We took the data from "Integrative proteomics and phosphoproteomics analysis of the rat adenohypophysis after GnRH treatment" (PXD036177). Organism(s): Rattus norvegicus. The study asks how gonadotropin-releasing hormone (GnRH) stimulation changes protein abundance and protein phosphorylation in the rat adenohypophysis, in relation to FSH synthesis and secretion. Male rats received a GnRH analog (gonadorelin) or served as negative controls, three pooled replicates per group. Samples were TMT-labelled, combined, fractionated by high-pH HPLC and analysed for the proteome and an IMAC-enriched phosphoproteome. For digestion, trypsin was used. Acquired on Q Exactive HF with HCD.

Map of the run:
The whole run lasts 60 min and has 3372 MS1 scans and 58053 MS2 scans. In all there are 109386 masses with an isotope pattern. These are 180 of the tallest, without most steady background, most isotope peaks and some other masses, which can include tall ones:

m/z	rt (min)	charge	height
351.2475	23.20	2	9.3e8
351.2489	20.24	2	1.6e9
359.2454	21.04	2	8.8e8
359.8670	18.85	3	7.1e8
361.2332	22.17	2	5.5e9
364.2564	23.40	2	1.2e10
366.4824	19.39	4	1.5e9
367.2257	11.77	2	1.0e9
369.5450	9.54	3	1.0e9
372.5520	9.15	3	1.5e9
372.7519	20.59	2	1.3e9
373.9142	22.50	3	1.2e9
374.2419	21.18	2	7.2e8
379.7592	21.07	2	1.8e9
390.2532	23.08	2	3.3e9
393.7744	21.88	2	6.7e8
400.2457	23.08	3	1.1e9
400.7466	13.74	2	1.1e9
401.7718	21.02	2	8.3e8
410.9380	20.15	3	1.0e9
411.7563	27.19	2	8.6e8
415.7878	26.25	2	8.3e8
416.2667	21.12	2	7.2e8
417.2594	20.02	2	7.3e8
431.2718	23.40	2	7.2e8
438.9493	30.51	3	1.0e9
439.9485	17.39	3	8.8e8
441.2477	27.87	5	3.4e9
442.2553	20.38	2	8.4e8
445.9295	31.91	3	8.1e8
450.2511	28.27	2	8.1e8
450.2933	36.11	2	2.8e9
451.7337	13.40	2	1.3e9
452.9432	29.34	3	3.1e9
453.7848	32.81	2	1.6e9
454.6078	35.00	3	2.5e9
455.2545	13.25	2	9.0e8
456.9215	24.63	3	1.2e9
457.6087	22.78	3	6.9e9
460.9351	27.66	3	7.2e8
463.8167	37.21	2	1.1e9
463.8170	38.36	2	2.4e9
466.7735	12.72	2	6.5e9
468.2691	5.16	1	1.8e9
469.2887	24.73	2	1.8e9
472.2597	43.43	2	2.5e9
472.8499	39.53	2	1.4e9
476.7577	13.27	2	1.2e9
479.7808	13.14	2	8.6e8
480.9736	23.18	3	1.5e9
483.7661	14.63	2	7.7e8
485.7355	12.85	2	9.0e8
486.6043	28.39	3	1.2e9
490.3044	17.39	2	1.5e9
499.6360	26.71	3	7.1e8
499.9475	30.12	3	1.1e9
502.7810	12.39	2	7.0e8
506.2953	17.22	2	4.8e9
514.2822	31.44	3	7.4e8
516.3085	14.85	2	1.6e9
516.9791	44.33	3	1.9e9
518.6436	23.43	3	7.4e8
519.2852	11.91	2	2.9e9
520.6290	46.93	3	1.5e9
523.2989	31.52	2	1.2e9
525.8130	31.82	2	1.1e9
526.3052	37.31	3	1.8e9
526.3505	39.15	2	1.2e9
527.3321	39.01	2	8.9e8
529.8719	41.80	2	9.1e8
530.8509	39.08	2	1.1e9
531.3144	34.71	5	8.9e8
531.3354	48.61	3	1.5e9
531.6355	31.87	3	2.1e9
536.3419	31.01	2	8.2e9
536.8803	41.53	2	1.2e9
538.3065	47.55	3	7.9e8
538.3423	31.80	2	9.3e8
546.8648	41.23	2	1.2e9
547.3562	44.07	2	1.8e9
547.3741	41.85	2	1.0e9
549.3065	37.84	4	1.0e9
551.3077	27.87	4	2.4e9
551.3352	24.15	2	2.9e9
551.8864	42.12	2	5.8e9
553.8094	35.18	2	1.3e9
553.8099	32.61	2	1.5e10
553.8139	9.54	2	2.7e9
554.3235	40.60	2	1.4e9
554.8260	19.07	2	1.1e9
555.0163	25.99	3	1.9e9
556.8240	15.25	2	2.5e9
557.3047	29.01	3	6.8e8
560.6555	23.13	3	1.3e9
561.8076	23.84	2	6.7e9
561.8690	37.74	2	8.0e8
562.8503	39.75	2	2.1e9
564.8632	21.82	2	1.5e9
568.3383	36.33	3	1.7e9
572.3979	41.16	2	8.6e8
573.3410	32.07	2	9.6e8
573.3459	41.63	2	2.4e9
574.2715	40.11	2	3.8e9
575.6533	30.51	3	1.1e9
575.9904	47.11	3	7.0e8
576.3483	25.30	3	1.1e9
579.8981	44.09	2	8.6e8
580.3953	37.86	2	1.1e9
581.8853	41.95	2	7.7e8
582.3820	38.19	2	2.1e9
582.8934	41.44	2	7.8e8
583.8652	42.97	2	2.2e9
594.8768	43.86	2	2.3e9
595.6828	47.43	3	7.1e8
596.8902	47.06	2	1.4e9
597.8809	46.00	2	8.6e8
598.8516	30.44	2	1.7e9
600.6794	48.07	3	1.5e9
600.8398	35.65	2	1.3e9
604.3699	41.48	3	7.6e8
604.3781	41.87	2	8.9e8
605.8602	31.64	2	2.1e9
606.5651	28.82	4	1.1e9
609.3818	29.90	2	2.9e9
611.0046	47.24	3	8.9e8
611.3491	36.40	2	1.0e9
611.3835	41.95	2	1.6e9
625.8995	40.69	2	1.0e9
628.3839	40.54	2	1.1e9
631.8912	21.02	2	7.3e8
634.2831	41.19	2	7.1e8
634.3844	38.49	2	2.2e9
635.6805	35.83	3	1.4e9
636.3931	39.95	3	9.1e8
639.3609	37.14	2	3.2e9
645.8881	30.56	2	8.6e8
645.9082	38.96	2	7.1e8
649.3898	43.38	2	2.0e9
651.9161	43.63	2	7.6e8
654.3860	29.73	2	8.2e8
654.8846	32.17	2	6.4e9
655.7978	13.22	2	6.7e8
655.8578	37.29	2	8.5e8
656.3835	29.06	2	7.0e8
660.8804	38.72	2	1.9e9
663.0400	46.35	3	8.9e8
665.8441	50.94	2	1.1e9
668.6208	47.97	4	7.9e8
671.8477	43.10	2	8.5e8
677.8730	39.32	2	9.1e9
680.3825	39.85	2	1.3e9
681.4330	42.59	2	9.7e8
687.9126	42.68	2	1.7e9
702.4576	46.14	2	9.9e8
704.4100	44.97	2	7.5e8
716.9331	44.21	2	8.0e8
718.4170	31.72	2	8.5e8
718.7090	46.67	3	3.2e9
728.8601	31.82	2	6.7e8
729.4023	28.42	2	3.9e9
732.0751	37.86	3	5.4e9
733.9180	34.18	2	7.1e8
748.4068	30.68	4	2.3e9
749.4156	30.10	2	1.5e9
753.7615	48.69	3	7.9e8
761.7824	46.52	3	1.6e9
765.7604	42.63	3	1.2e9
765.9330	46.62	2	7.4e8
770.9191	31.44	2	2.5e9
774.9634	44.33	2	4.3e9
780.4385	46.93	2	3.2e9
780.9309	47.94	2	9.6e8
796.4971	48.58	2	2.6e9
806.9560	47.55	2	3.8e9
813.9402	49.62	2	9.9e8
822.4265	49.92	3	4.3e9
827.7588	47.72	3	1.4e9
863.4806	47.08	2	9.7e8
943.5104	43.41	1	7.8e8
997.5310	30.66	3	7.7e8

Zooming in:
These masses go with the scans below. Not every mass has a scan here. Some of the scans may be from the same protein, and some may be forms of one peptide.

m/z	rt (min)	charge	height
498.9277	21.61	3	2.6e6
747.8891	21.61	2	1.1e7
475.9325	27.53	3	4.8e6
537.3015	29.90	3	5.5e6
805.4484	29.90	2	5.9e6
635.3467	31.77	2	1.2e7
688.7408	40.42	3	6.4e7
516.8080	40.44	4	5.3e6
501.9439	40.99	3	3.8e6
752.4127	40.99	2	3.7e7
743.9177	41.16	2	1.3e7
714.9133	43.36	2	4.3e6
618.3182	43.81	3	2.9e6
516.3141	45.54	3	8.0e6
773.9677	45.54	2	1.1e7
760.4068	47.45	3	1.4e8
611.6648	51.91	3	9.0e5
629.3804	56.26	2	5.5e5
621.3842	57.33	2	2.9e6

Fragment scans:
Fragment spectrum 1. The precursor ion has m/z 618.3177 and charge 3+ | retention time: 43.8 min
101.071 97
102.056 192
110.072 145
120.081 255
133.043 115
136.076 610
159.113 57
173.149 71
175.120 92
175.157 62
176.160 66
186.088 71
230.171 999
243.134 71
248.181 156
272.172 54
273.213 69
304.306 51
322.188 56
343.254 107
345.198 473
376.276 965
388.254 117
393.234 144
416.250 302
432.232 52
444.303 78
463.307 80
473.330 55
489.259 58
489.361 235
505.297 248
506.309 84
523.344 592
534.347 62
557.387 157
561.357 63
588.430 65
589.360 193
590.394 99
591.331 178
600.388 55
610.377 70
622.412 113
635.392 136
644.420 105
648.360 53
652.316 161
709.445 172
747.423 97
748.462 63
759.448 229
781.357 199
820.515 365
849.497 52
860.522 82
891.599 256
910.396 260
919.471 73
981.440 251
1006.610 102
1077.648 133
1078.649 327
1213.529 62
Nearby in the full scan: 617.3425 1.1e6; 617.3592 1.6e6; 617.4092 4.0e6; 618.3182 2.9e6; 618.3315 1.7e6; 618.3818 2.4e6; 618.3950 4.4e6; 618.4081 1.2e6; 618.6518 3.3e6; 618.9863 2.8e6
ID: (tmt)-SN(deam)GYEEAYSVFK(tmt)
Estimated confidence: fairly high
Matched peaks:
mz,ion
102.056,imm(E)
120.081,imm(F)
136.076,imm(Y)
230.171,whole tag
376.276,y1
432.232,b2
489.259,b3
523.344,y2
622.412,y3
652.316,b4
709.445,y4
781.357,b5
910.396,b6
981.440,b7
1213.529,b9-H2O

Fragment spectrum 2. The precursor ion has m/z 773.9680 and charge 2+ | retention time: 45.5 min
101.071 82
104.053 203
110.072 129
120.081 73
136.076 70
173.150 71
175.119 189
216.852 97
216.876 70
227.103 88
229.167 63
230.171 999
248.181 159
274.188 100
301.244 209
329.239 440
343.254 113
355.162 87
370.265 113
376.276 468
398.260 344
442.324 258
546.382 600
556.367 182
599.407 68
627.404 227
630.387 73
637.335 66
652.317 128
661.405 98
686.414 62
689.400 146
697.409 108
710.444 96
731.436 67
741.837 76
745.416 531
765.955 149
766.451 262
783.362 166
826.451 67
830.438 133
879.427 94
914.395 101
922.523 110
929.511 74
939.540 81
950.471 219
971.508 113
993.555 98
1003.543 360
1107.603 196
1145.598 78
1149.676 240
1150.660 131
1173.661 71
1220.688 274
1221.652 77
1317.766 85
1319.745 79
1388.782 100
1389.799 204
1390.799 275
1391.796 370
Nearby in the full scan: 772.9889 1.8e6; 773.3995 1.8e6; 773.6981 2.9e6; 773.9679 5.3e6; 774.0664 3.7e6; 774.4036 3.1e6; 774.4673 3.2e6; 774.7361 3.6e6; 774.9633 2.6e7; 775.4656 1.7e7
ID: (tmt)-PAPILESSFK(tmt)
Estimated confidence: fairly high
Matched peaks:
mz,ion
120.081,imm(F)
230.171,whole tag
370.265,a2
376.276,y1
398.260,b2
697.409,y4
826.451,y5
939.540,y6
1149.676,y8

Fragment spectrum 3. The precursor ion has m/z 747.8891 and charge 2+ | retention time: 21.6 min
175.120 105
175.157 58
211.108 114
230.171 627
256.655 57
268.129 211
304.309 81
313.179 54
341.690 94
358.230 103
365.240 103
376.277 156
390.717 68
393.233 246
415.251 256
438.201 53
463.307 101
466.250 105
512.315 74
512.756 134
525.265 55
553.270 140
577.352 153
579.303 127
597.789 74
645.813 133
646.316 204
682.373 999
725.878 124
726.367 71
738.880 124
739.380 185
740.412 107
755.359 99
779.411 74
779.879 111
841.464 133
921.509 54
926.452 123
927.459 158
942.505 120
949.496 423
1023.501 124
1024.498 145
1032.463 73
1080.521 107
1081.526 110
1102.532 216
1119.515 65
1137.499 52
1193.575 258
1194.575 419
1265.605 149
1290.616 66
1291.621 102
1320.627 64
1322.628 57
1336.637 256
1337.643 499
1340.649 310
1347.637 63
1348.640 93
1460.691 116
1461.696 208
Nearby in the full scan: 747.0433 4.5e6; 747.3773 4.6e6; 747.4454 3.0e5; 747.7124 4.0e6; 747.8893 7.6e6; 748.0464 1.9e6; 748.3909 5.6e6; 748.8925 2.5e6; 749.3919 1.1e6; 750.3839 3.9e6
ID: (tmt)-YC(cam)TTYNSK(tmt)
Estimated confidence: high
Matched peaks:
mz,ion
230.171,whole tag
365.240,a1
376.277,y1
393.233,b1
463.307,y2
525.265,a2
553.270,b2
577.352,y3
738.880,precursor-H2O^2
739.380,precursor-NH3^2
740.412,y4
755.359,b4
841.464,y5
942.505,y6
1032.463,b6
1102.532,y7
1119.515,b7

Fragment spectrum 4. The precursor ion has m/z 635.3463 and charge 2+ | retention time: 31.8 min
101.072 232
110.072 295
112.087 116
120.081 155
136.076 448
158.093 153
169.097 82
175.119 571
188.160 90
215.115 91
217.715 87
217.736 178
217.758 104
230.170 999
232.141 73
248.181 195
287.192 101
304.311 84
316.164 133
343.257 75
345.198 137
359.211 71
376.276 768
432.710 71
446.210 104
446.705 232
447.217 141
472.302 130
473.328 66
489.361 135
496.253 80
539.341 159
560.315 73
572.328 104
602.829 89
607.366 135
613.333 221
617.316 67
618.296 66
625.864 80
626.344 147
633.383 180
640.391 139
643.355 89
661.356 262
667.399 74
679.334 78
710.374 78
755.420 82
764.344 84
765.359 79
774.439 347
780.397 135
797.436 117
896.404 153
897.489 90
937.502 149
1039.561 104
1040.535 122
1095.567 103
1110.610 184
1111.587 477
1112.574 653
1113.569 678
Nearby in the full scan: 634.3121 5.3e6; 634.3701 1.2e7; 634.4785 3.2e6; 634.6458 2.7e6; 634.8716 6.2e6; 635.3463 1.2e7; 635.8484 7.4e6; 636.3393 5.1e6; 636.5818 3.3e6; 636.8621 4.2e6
ID: (tmt)-GC(cam)LTLYTGR
Estimated confidence: high
Matched peaks:
mz,ion
112.087,imm(R-NH3)
136.076,imm(Y)
158.093,y1-NH3
175.119,y1
215.115,y2-NH3
230.170,whole tag
232.141,y2
287.192,b1
316.164,y3-NH3
496.253,y4
626.344,precursor-H2O^2
661.356,b4
774.439,b5
937.502,b6
1095.567,b8

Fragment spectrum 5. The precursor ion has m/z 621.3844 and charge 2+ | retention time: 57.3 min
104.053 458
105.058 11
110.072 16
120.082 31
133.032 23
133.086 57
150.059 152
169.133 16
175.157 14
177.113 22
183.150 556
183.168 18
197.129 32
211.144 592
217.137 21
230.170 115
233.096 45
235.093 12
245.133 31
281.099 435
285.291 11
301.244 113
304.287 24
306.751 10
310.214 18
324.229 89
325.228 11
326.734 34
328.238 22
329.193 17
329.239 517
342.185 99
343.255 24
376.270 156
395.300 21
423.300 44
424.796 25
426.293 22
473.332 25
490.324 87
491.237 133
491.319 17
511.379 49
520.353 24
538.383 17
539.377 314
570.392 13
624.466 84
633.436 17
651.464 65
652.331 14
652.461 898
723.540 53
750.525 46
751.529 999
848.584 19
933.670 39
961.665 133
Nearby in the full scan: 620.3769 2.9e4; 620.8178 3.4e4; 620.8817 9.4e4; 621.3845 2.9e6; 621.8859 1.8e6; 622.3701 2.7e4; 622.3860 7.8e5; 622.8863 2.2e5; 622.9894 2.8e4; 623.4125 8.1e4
ID: (tmt)-VPIIVPIMM
Estimated confidence: high
Matched peaks:
mz,ion
104.053,imm(M)
105.058,imm(M) isotope
150.059,y1
169.133,int. VP-CO
183.150,int. PI-CO
197.129,int. VP
211.144,int. PI
217.137,int. IM-CO
230.170,whole tag
245.133,int. IM
281.099,y2
301.244,a1
310.214,int. IVP
324.229,int. PII
329.239,b1
342.185,int. PIM
423.300,int. PIIV
426.293,b2
491.237,y4
511.379,a3
520.353,int. PIIVP
539.377,b3
624.466,a4
633.436,int. PIIVPI
652.461,b4
723.540,a5
751.529,b5
848.584,b6
933.670,a7
961.665,b7

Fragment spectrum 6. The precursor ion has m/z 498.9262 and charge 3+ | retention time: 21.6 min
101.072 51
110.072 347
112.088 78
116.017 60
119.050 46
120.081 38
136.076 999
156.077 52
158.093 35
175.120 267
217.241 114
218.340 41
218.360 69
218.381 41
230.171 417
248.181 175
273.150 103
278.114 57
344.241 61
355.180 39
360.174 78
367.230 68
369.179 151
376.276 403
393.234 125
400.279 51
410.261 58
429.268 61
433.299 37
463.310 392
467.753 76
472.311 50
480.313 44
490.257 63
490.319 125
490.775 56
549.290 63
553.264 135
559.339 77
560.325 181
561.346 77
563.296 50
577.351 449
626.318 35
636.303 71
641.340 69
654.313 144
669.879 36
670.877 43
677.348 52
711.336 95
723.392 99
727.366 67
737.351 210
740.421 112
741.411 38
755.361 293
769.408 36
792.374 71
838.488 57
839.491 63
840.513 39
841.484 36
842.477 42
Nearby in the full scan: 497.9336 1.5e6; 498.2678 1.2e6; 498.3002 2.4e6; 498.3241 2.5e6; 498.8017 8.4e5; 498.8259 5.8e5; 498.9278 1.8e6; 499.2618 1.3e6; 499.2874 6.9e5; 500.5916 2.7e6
Same neutral mass as scan 3, in a different charge state and at about the same time. Shared peaks include scan 3's b1, b2, b4, y1, y2, y3 and y4.
ID: (tmt)-YC(cam)TTYNSK(tmt)
Estimated confidence: high
Matched peaks:
mz,ion
136.076,imm(Y)
230.171,whole tag
278.114,int. YN
376.276,y1
393.234,b1
463.310,y2
553.264,b2
559.339,y3-H2O
560.325,y3-NH3
577.351,y3
626.318,a3
636.303,b3-H2O
654.313,b3
723.392,y4-NH3
727.366,a4
737.351,b4-H2O
740.421,y4
755.361,b4

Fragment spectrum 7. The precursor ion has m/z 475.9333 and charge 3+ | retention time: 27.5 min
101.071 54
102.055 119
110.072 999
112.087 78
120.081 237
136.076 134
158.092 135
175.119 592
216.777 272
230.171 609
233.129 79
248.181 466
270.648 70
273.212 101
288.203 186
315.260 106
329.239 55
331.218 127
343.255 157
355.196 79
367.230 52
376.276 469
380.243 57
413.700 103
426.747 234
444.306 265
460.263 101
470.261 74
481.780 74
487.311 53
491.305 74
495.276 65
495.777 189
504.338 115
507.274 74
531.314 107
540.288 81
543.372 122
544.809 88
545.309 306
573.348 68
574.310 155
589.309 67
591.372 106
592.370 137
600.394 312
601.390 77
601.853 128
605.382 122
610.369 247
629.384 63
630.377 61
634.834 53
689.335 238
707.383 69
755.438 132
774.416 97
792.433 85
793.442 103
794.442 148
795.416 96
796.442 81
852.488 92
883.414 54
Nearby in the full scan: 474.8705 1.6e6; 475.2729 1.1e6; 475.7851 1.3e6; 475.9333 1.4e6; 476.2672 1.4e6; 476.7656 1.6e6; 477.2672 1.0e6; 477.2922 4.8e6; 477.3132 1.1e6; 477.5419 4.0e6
ID: (tmt)-TLVGHDNWVR
Estimated confidence: high
Matched peaks:
mz,ion
110.072,imm(H)
112.087,imm(R-NH3)
158.092,y1-NH3
175.119,y1
230.171,whole tag
331.218,b1
413.700,y6^2
426.747,b6^2
444.306,b2
460.263,y3
470.261,precursor-NH3^3
543.372,b3
574.310,y4
600.394,b4
689.335,y5
852.488,b6
883.414,y7

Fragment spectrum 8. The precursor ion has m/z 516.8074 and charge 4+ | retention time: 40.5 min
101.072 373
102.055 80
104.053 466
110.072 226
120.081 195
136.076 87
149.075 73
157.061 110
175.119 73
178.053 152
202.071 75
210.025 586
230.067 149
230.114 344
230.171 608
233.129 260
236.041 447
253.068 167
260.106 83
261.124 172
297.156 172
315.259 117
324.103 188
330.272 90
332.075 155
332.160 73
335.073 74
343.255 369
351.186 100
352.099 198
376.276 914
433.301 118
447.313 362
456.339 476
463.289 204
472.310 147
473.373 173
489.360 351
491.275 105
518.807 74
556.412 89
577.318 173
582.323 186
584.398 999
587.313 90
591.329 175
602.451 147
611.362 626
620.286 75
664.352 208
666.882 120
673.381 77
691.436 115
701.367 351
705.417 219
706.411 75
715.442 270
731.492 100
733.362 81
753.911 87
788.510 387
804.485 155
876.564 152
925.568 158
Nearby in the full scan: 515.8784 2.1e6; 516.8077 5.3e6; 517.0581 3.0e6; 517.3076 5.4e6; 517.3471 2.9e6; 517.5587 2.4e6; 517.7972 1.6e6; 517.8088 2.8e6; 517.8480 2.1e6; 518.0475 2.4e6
ID: (tmt)-LLQMQPAQHGEIIK(tmt)
Estimated confidence: high
Matched peaks:
mz,ion
101.072,imm(Q)
102.055,imm(E)
104.053,imm(M)
110.072,imm(H)
230.171,whole tag
260.106,int. QM
297.156,int. QPA
315.259,a1
343.255,b1
376.276,y1
456.339,b2
463.289,y6^2
489.360,y2
518.807,y7-NH3^2
584.398,b3
602.451,y3
611.362,y9^2
666.882,y10-NH3^2
715.442,b4
731.492,y4
788.510,y5
925.568,y6

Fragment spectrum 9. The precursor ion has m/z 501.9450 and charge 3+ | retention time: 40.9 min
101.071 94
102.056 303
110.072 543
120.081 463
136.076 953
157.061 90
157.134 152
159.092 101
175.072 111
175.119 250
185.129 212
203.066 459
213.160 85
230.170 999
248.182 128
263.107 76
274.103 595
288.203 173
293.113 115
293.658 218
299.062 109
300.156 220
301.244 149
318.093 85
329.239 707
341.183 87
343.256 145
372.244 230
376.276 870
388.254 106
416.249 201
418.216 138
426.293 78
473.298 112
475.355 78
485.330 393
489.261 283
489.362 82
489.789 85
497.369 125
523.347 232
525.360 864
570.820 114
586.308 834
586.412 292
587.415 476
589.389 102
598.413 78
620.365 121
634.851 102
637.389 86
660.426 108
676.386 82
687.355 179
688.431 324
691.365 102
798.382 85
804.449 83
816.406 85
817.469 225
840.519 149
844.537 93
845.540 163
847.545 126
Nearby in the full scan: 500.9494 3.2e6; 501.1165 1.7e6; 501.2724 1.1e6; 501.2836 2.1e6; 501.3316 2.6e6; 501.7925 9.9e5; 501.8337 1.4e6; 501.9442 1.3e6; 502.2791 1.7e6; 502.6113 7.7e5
ID: (tmt)-VPVYETPAGWR
Estimated confidence: high
Matched peaks:
mz,ion
102.056,imm(E)
136.076,imm(Y)
159.092,imm(W)
175.119,y1
230.170,whole tag
293.658,y5^2
301.244,a1
329.239,b1
418.216,y3
426.293,b2
489.261,y4
497.369,a3
525.360,b3
586.308,y5
660.426,a4
687.355,y6
688.431,b4
798.382,y7-H2O
816.406,y7
817.469,b5
Looks chimeric with: (tmt)-AALLNQHYQVNFK(tmt)/4 at m/z 501.79, with b2 372.244, y1 376.276, b3 485.330, y2 523.347, b4 598.413, y3 637.389, b6 840.519

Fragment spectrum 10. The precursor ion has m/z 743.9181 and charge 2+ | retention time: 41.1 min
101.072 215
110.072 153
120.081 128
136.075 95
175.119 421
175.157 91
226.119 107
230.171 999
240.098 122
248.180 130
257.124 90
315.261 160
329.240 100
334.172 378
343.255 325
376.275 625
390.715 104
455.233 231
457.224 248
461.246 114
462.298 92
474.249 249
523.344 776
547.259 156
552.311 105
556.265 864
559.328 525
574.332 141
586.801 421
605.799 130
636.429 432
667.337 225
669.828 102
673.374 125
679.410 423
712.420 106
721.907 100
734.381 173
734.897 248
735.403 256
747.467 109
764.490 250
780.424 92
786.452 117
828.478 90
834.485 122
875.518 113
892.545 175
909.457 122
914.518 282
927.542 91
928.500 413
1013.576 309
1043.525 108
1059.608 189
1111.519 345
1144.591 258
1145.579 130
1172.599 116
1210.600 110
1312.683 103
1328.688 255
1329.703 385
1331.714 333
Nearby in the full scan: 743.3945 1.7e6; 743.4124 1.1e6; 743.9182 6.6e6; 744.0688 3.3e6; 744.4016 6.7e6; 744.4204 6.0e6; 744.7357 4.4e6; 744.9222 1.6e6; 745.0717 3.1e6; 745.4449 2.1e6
ID: (tmt)-LTDNIQVPMAR
Estimated confidence: high
Matched peaks:
mz,ion
101.072,imm(Q)
175.119,y1
230.171,whole tag
315.261,a1
343.255,b1
457.224,y4-NH3
474.249,y4
559.328,b3
673.374,b4
734.897,precursor-H2O^2
735.403,precursor-NH3^2
786.452,b5
914.518,b6
928.500,y8
1013.576,b7
1043.525,y9
1144.591,y10
Looks chimeric with: (tmt)-RPTEIC(cam)ADPQFIIGGATR/3 at m/z 744.40, with y5 461.246, y6 574.332, y8 834.485, b8 1172.599

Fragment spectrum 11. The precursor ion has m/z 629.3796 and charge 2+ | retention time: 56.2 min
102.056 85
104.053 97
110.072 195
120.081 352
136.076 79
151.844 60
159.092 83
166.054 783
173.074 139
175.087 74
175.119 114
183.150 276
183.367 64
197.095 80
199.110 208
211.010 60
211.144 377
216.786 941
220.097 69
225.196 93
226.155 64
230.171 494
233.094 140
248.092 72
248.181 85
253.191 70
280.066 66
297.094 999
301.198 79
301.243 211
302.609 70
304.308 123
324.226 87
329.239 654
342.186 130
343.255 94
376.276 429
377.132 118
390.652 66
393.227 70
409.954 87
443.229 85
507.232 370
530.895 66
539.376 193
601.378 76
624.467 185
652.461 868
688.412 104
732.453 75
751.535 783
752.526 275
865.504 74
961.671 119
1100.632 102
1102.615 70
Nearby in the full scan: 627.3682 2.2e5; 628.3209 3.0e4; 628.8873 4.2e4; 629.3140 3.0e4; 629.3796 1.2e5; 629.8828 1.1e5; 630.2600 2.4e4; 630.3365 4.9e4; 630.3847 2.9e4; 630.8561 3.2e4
Compared with scan 5, the neutral mass is about 15.99 Da heavier. The peaks in common include that scan's b1, b3, b4, b5 and b7. Shifted by that mass: scan 5's y1 to 166.054, y2 to 297.094, y4 to 507.232.
ID: (tmt)-VPIIVPIMM(ox)
Estimated confidence: fairly high
Matched peaks:
mz,ion
102.056,y1-CH4SO
104.053,imm(M)
166.054,y1
183.150,int. PI-CO
211.144,int. PI
230.171,whole tag
233.094,y2-CH4SO
297.094,y2
301.243,a1
324.226,int. PII
329.239,b1
342.186,int. PIM
507.232,y4
539.376,b3
624.467,a4
652.461,b4
751.535,b5
961.671,b7

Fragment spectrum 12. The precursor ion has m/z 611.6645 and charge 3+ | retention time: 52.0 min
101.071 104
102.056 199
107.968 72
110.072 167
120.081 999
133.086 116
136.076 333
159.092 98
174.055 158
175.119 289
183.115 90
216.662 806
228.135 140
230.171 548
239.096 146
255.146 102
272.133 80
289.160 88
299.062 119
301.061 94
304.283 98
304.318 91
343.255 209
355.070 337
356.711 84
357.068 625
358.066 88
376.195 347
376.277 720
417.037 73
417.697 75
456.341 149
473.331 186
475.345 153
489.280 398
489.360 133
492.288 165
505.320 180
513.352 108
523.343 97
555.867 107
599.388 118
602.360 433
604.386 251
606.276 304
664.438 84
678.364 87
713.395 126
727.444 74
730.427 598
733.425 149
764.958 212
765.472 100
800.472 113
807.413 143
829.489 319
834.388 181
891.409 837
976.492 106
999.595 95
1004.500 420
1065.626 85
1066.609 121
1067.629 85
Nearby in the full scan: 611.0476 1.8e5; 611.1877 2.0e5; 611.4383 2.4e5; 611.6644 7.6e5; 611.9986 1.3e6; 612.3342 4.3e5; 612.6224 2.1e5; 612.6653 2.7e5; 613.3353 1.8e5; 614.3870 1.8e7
ID: (tmt)-DTC(cam)LN(deam)GLVQLLSNR
Estimated confidence: high
Matched peaks:
mz,ion
101.071,imm(Q)
175.119,y1
230.171,whole tag
272.133,y2-NH3
289.160,y2
356.711,y6-H2O^2
376.195,y3
489.280,y4
602.360,y5
606.276,b3
713.395,y6-NH3
730.427,y6
829.489,y7
834.388,b5
891.409,b6
976.492,a7
999.595,y9
1004.500,b7

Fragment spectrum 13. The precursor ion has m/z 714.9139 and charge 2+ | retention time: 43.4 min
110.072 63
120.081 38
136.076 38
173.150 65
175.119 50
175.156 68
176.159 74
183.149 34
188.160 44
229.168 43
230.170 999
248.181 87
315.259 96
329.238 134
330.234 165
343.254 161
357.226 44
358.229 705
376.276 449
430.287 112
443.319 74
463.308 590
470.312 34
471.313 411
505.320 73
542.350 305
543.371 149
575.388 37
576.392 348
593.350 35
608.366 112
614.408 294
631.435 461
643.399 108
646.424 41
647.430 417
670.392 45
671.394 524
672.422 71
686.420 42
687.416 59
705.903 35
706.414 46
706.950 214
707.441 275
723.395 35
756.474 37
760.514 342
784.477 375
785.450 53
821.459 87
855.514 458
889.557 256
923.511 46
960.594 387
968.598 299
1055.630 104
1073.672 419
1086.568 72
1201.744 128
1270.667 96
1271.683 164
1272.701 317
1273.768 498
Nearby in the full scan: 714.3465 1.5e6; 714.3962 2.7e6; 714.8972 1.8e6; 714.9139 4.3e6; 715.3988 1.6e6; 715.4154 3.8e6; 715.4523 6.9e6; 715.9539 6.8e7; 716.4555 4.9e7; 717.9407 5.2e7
ID: (tmt)-IYSLDMTK(tmt)
Estimated confidence: fairly high
Matched peaks:
mz,ion
136.076,imm(Y)
230.170,whole tag
315.259,a1
343.254,b1
376.276,y1
593.350,b3
608.366,y3
705.903,precursor-H2O^2
723.395,y4
821.459,b5
923.511,y6
1086.568,y7

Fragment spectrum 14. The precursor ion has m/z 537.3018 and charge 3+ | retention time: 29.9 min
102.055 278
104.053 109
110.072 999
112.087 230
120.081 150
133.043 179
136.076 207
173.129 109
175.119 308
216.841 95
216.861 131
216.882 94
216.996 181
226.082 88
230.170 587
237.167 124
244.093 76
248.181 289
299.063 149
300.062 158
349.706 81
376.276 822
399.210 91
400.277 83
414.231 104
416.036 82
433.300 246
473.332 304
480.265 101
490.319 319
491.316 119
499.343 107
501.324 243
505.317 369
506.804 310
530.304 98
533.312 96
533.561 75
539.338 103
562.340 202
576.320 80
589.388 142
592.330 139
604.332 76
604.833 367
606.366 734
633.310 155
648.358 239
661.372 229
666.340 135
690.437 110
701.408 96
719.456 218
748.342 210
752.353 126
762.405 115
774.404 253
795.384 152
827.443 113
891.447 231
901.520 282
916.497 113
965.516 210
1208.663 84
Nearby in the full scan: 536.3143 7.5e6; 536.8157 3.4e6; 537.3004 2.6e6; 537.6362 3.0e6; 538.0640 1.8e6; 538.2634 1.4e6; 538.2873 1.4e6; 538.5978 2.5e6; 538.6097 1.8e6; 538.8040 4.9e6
ID: (tmt)-LTGM(ox)NEITEK(tmt)
Estimated confidence: high
Matched peaks:
mz,ion
102.055,imm(E)
104.053,imm(M)
230.170,whole tag
376.276,y1
473.332,a3
501.324,b3
505.317,y2
606.366,y3
648.358,b4
719.456,y4
762.405,b5
827.443,b6-CH4SO
891.447,b6

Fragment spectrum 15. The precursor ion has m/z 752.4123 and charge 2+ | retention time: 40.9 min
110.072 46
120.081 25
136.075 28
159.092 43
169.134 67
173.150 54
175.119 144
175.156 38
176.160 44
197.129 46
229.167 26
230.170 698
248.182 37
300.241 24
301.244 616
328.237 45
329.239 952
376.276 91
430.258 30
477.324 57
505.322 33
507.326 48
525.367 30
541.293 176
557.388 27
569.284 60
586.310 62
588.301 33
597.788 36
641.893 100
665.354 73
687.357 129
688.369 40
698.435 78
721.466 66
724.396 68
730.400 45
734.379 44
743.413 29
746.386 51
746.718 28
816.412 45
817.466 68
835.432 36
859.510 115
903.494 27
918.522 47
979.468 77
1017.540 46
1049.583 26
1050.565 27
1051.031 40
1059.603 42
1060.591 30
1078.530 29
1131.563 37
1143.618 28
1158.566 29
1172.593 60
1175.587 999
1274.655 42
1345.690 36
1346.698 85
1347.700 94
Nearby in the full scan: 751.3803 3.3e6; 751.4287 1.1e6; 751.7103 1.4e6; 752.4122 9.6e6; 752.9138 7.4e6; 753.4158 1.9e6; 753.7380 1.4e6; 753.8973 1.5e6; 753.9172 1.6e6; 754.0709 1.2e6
The same neutral mass as scan 9, in a different charge state and at about the same time. The peaks in common include that scan's b1, b3, b5, y1, y5, y6 and y7.
ID: (tmt)-VPVYETPAGWR
Estimated confidence: high
Matched peaks:
mz,ion
136.075,imm(Y)
159.092,imm(W)
169.134,int. PV-CO
175.119,y1
197.129,int. PV
230.170,whole tag
301.244,a1
329.239,b1
525.367,b3
569.284,y5-NH3
586.310,y5
588.301,y10^2
687.357,y6
743.413,precursor-H2O^2
816.412,y7
817.466,b5
918.522,b6
979.468,y8
1078.530,y9
1143.618,b9
1158.566,y10-NH3
1175.587,y10

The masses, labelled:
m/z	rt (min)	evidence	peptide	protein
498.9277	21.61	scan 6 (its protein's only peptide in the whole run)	(tmt)-YC(cam)TTYNSK(tmt)	Atp2c1 (rests on one peptide)
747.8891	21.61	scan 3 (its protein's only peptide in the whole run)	(tmt)-YC(cam)TTYNSK(tmt)	Atp2c1 (rests on one peptide)
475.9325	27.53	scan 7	(tmt)-TLVGHDNWVR	Pafah1b1
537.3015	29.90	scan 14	(tmt)-LTGM(ox)NEITEK(tmt)	Ap3b2
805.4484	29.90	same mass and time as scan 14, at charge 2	(tmt)-LTGM(ox)NEITEK(tmt)	Ap3b2
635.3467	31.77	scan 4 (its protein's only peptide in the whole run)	(tmt)-GC(cam)LTLYTGR	Nabp2 (or a close relative) (rests on one peptide)
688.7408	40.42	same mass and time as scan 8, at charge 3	(tmt)-LLQMQPAQHGEIIK(tmt)	Ap3b2
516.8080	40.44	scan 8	(tmt)-LLQMQPAQHGEIIK(tmt)	Ap3b2
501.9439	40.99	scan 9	(tmt)-VPVYETPAGWR	Pgm5
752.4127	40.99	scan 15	(tmt)-VPVYETPAGWR	Pgm5
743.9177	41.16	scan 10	(tmt)-LTDNIQVPMAR	Ap3b2
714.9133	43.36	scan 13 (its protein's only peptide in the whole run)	(tmt)-IYSLDMTK(tmt)	Glb1l2 (rests on one peptide)
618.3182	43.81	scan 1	(tmt)-SN(deam)GYEEAYSVFK(tmt)	Pafah1b1
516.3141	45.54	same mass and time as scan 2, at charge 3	(tmt)-PAPILESSFK(tmt)	Ap3b2
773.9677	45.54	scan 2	(tmt)-PAPILESSFK(tmt)	Ap3b2
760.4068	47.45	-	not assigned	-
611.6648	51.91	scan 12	(tmt)-DTC(cam)LN(deam)GLVQLLSNR	Ap3b2
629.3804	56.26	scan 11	(tmt)-VPIIVPIMM(ox)	Ap3b2
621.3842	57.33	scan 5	(tmt)-VPIIVPIMM	Ap3b2

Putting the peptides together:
- Scans 1 and 7: 2 peptides of Platelet-activating factor acetylhydrolase IB subunit alpha (Pafah1b1, P63004). These scans cover residues 21-32 and 333-342 of its 410 residues.
- Scans 2, 5, 8, 10, 11, 12 and 14: 6 peptides of AP-3 complex subunit beta (Ap3b2, A0ABK0LE23). These scans cover residues 182-190, 488-501, 516-529, 534-544, 651-660 and 1032-1041 of its 1125 residues.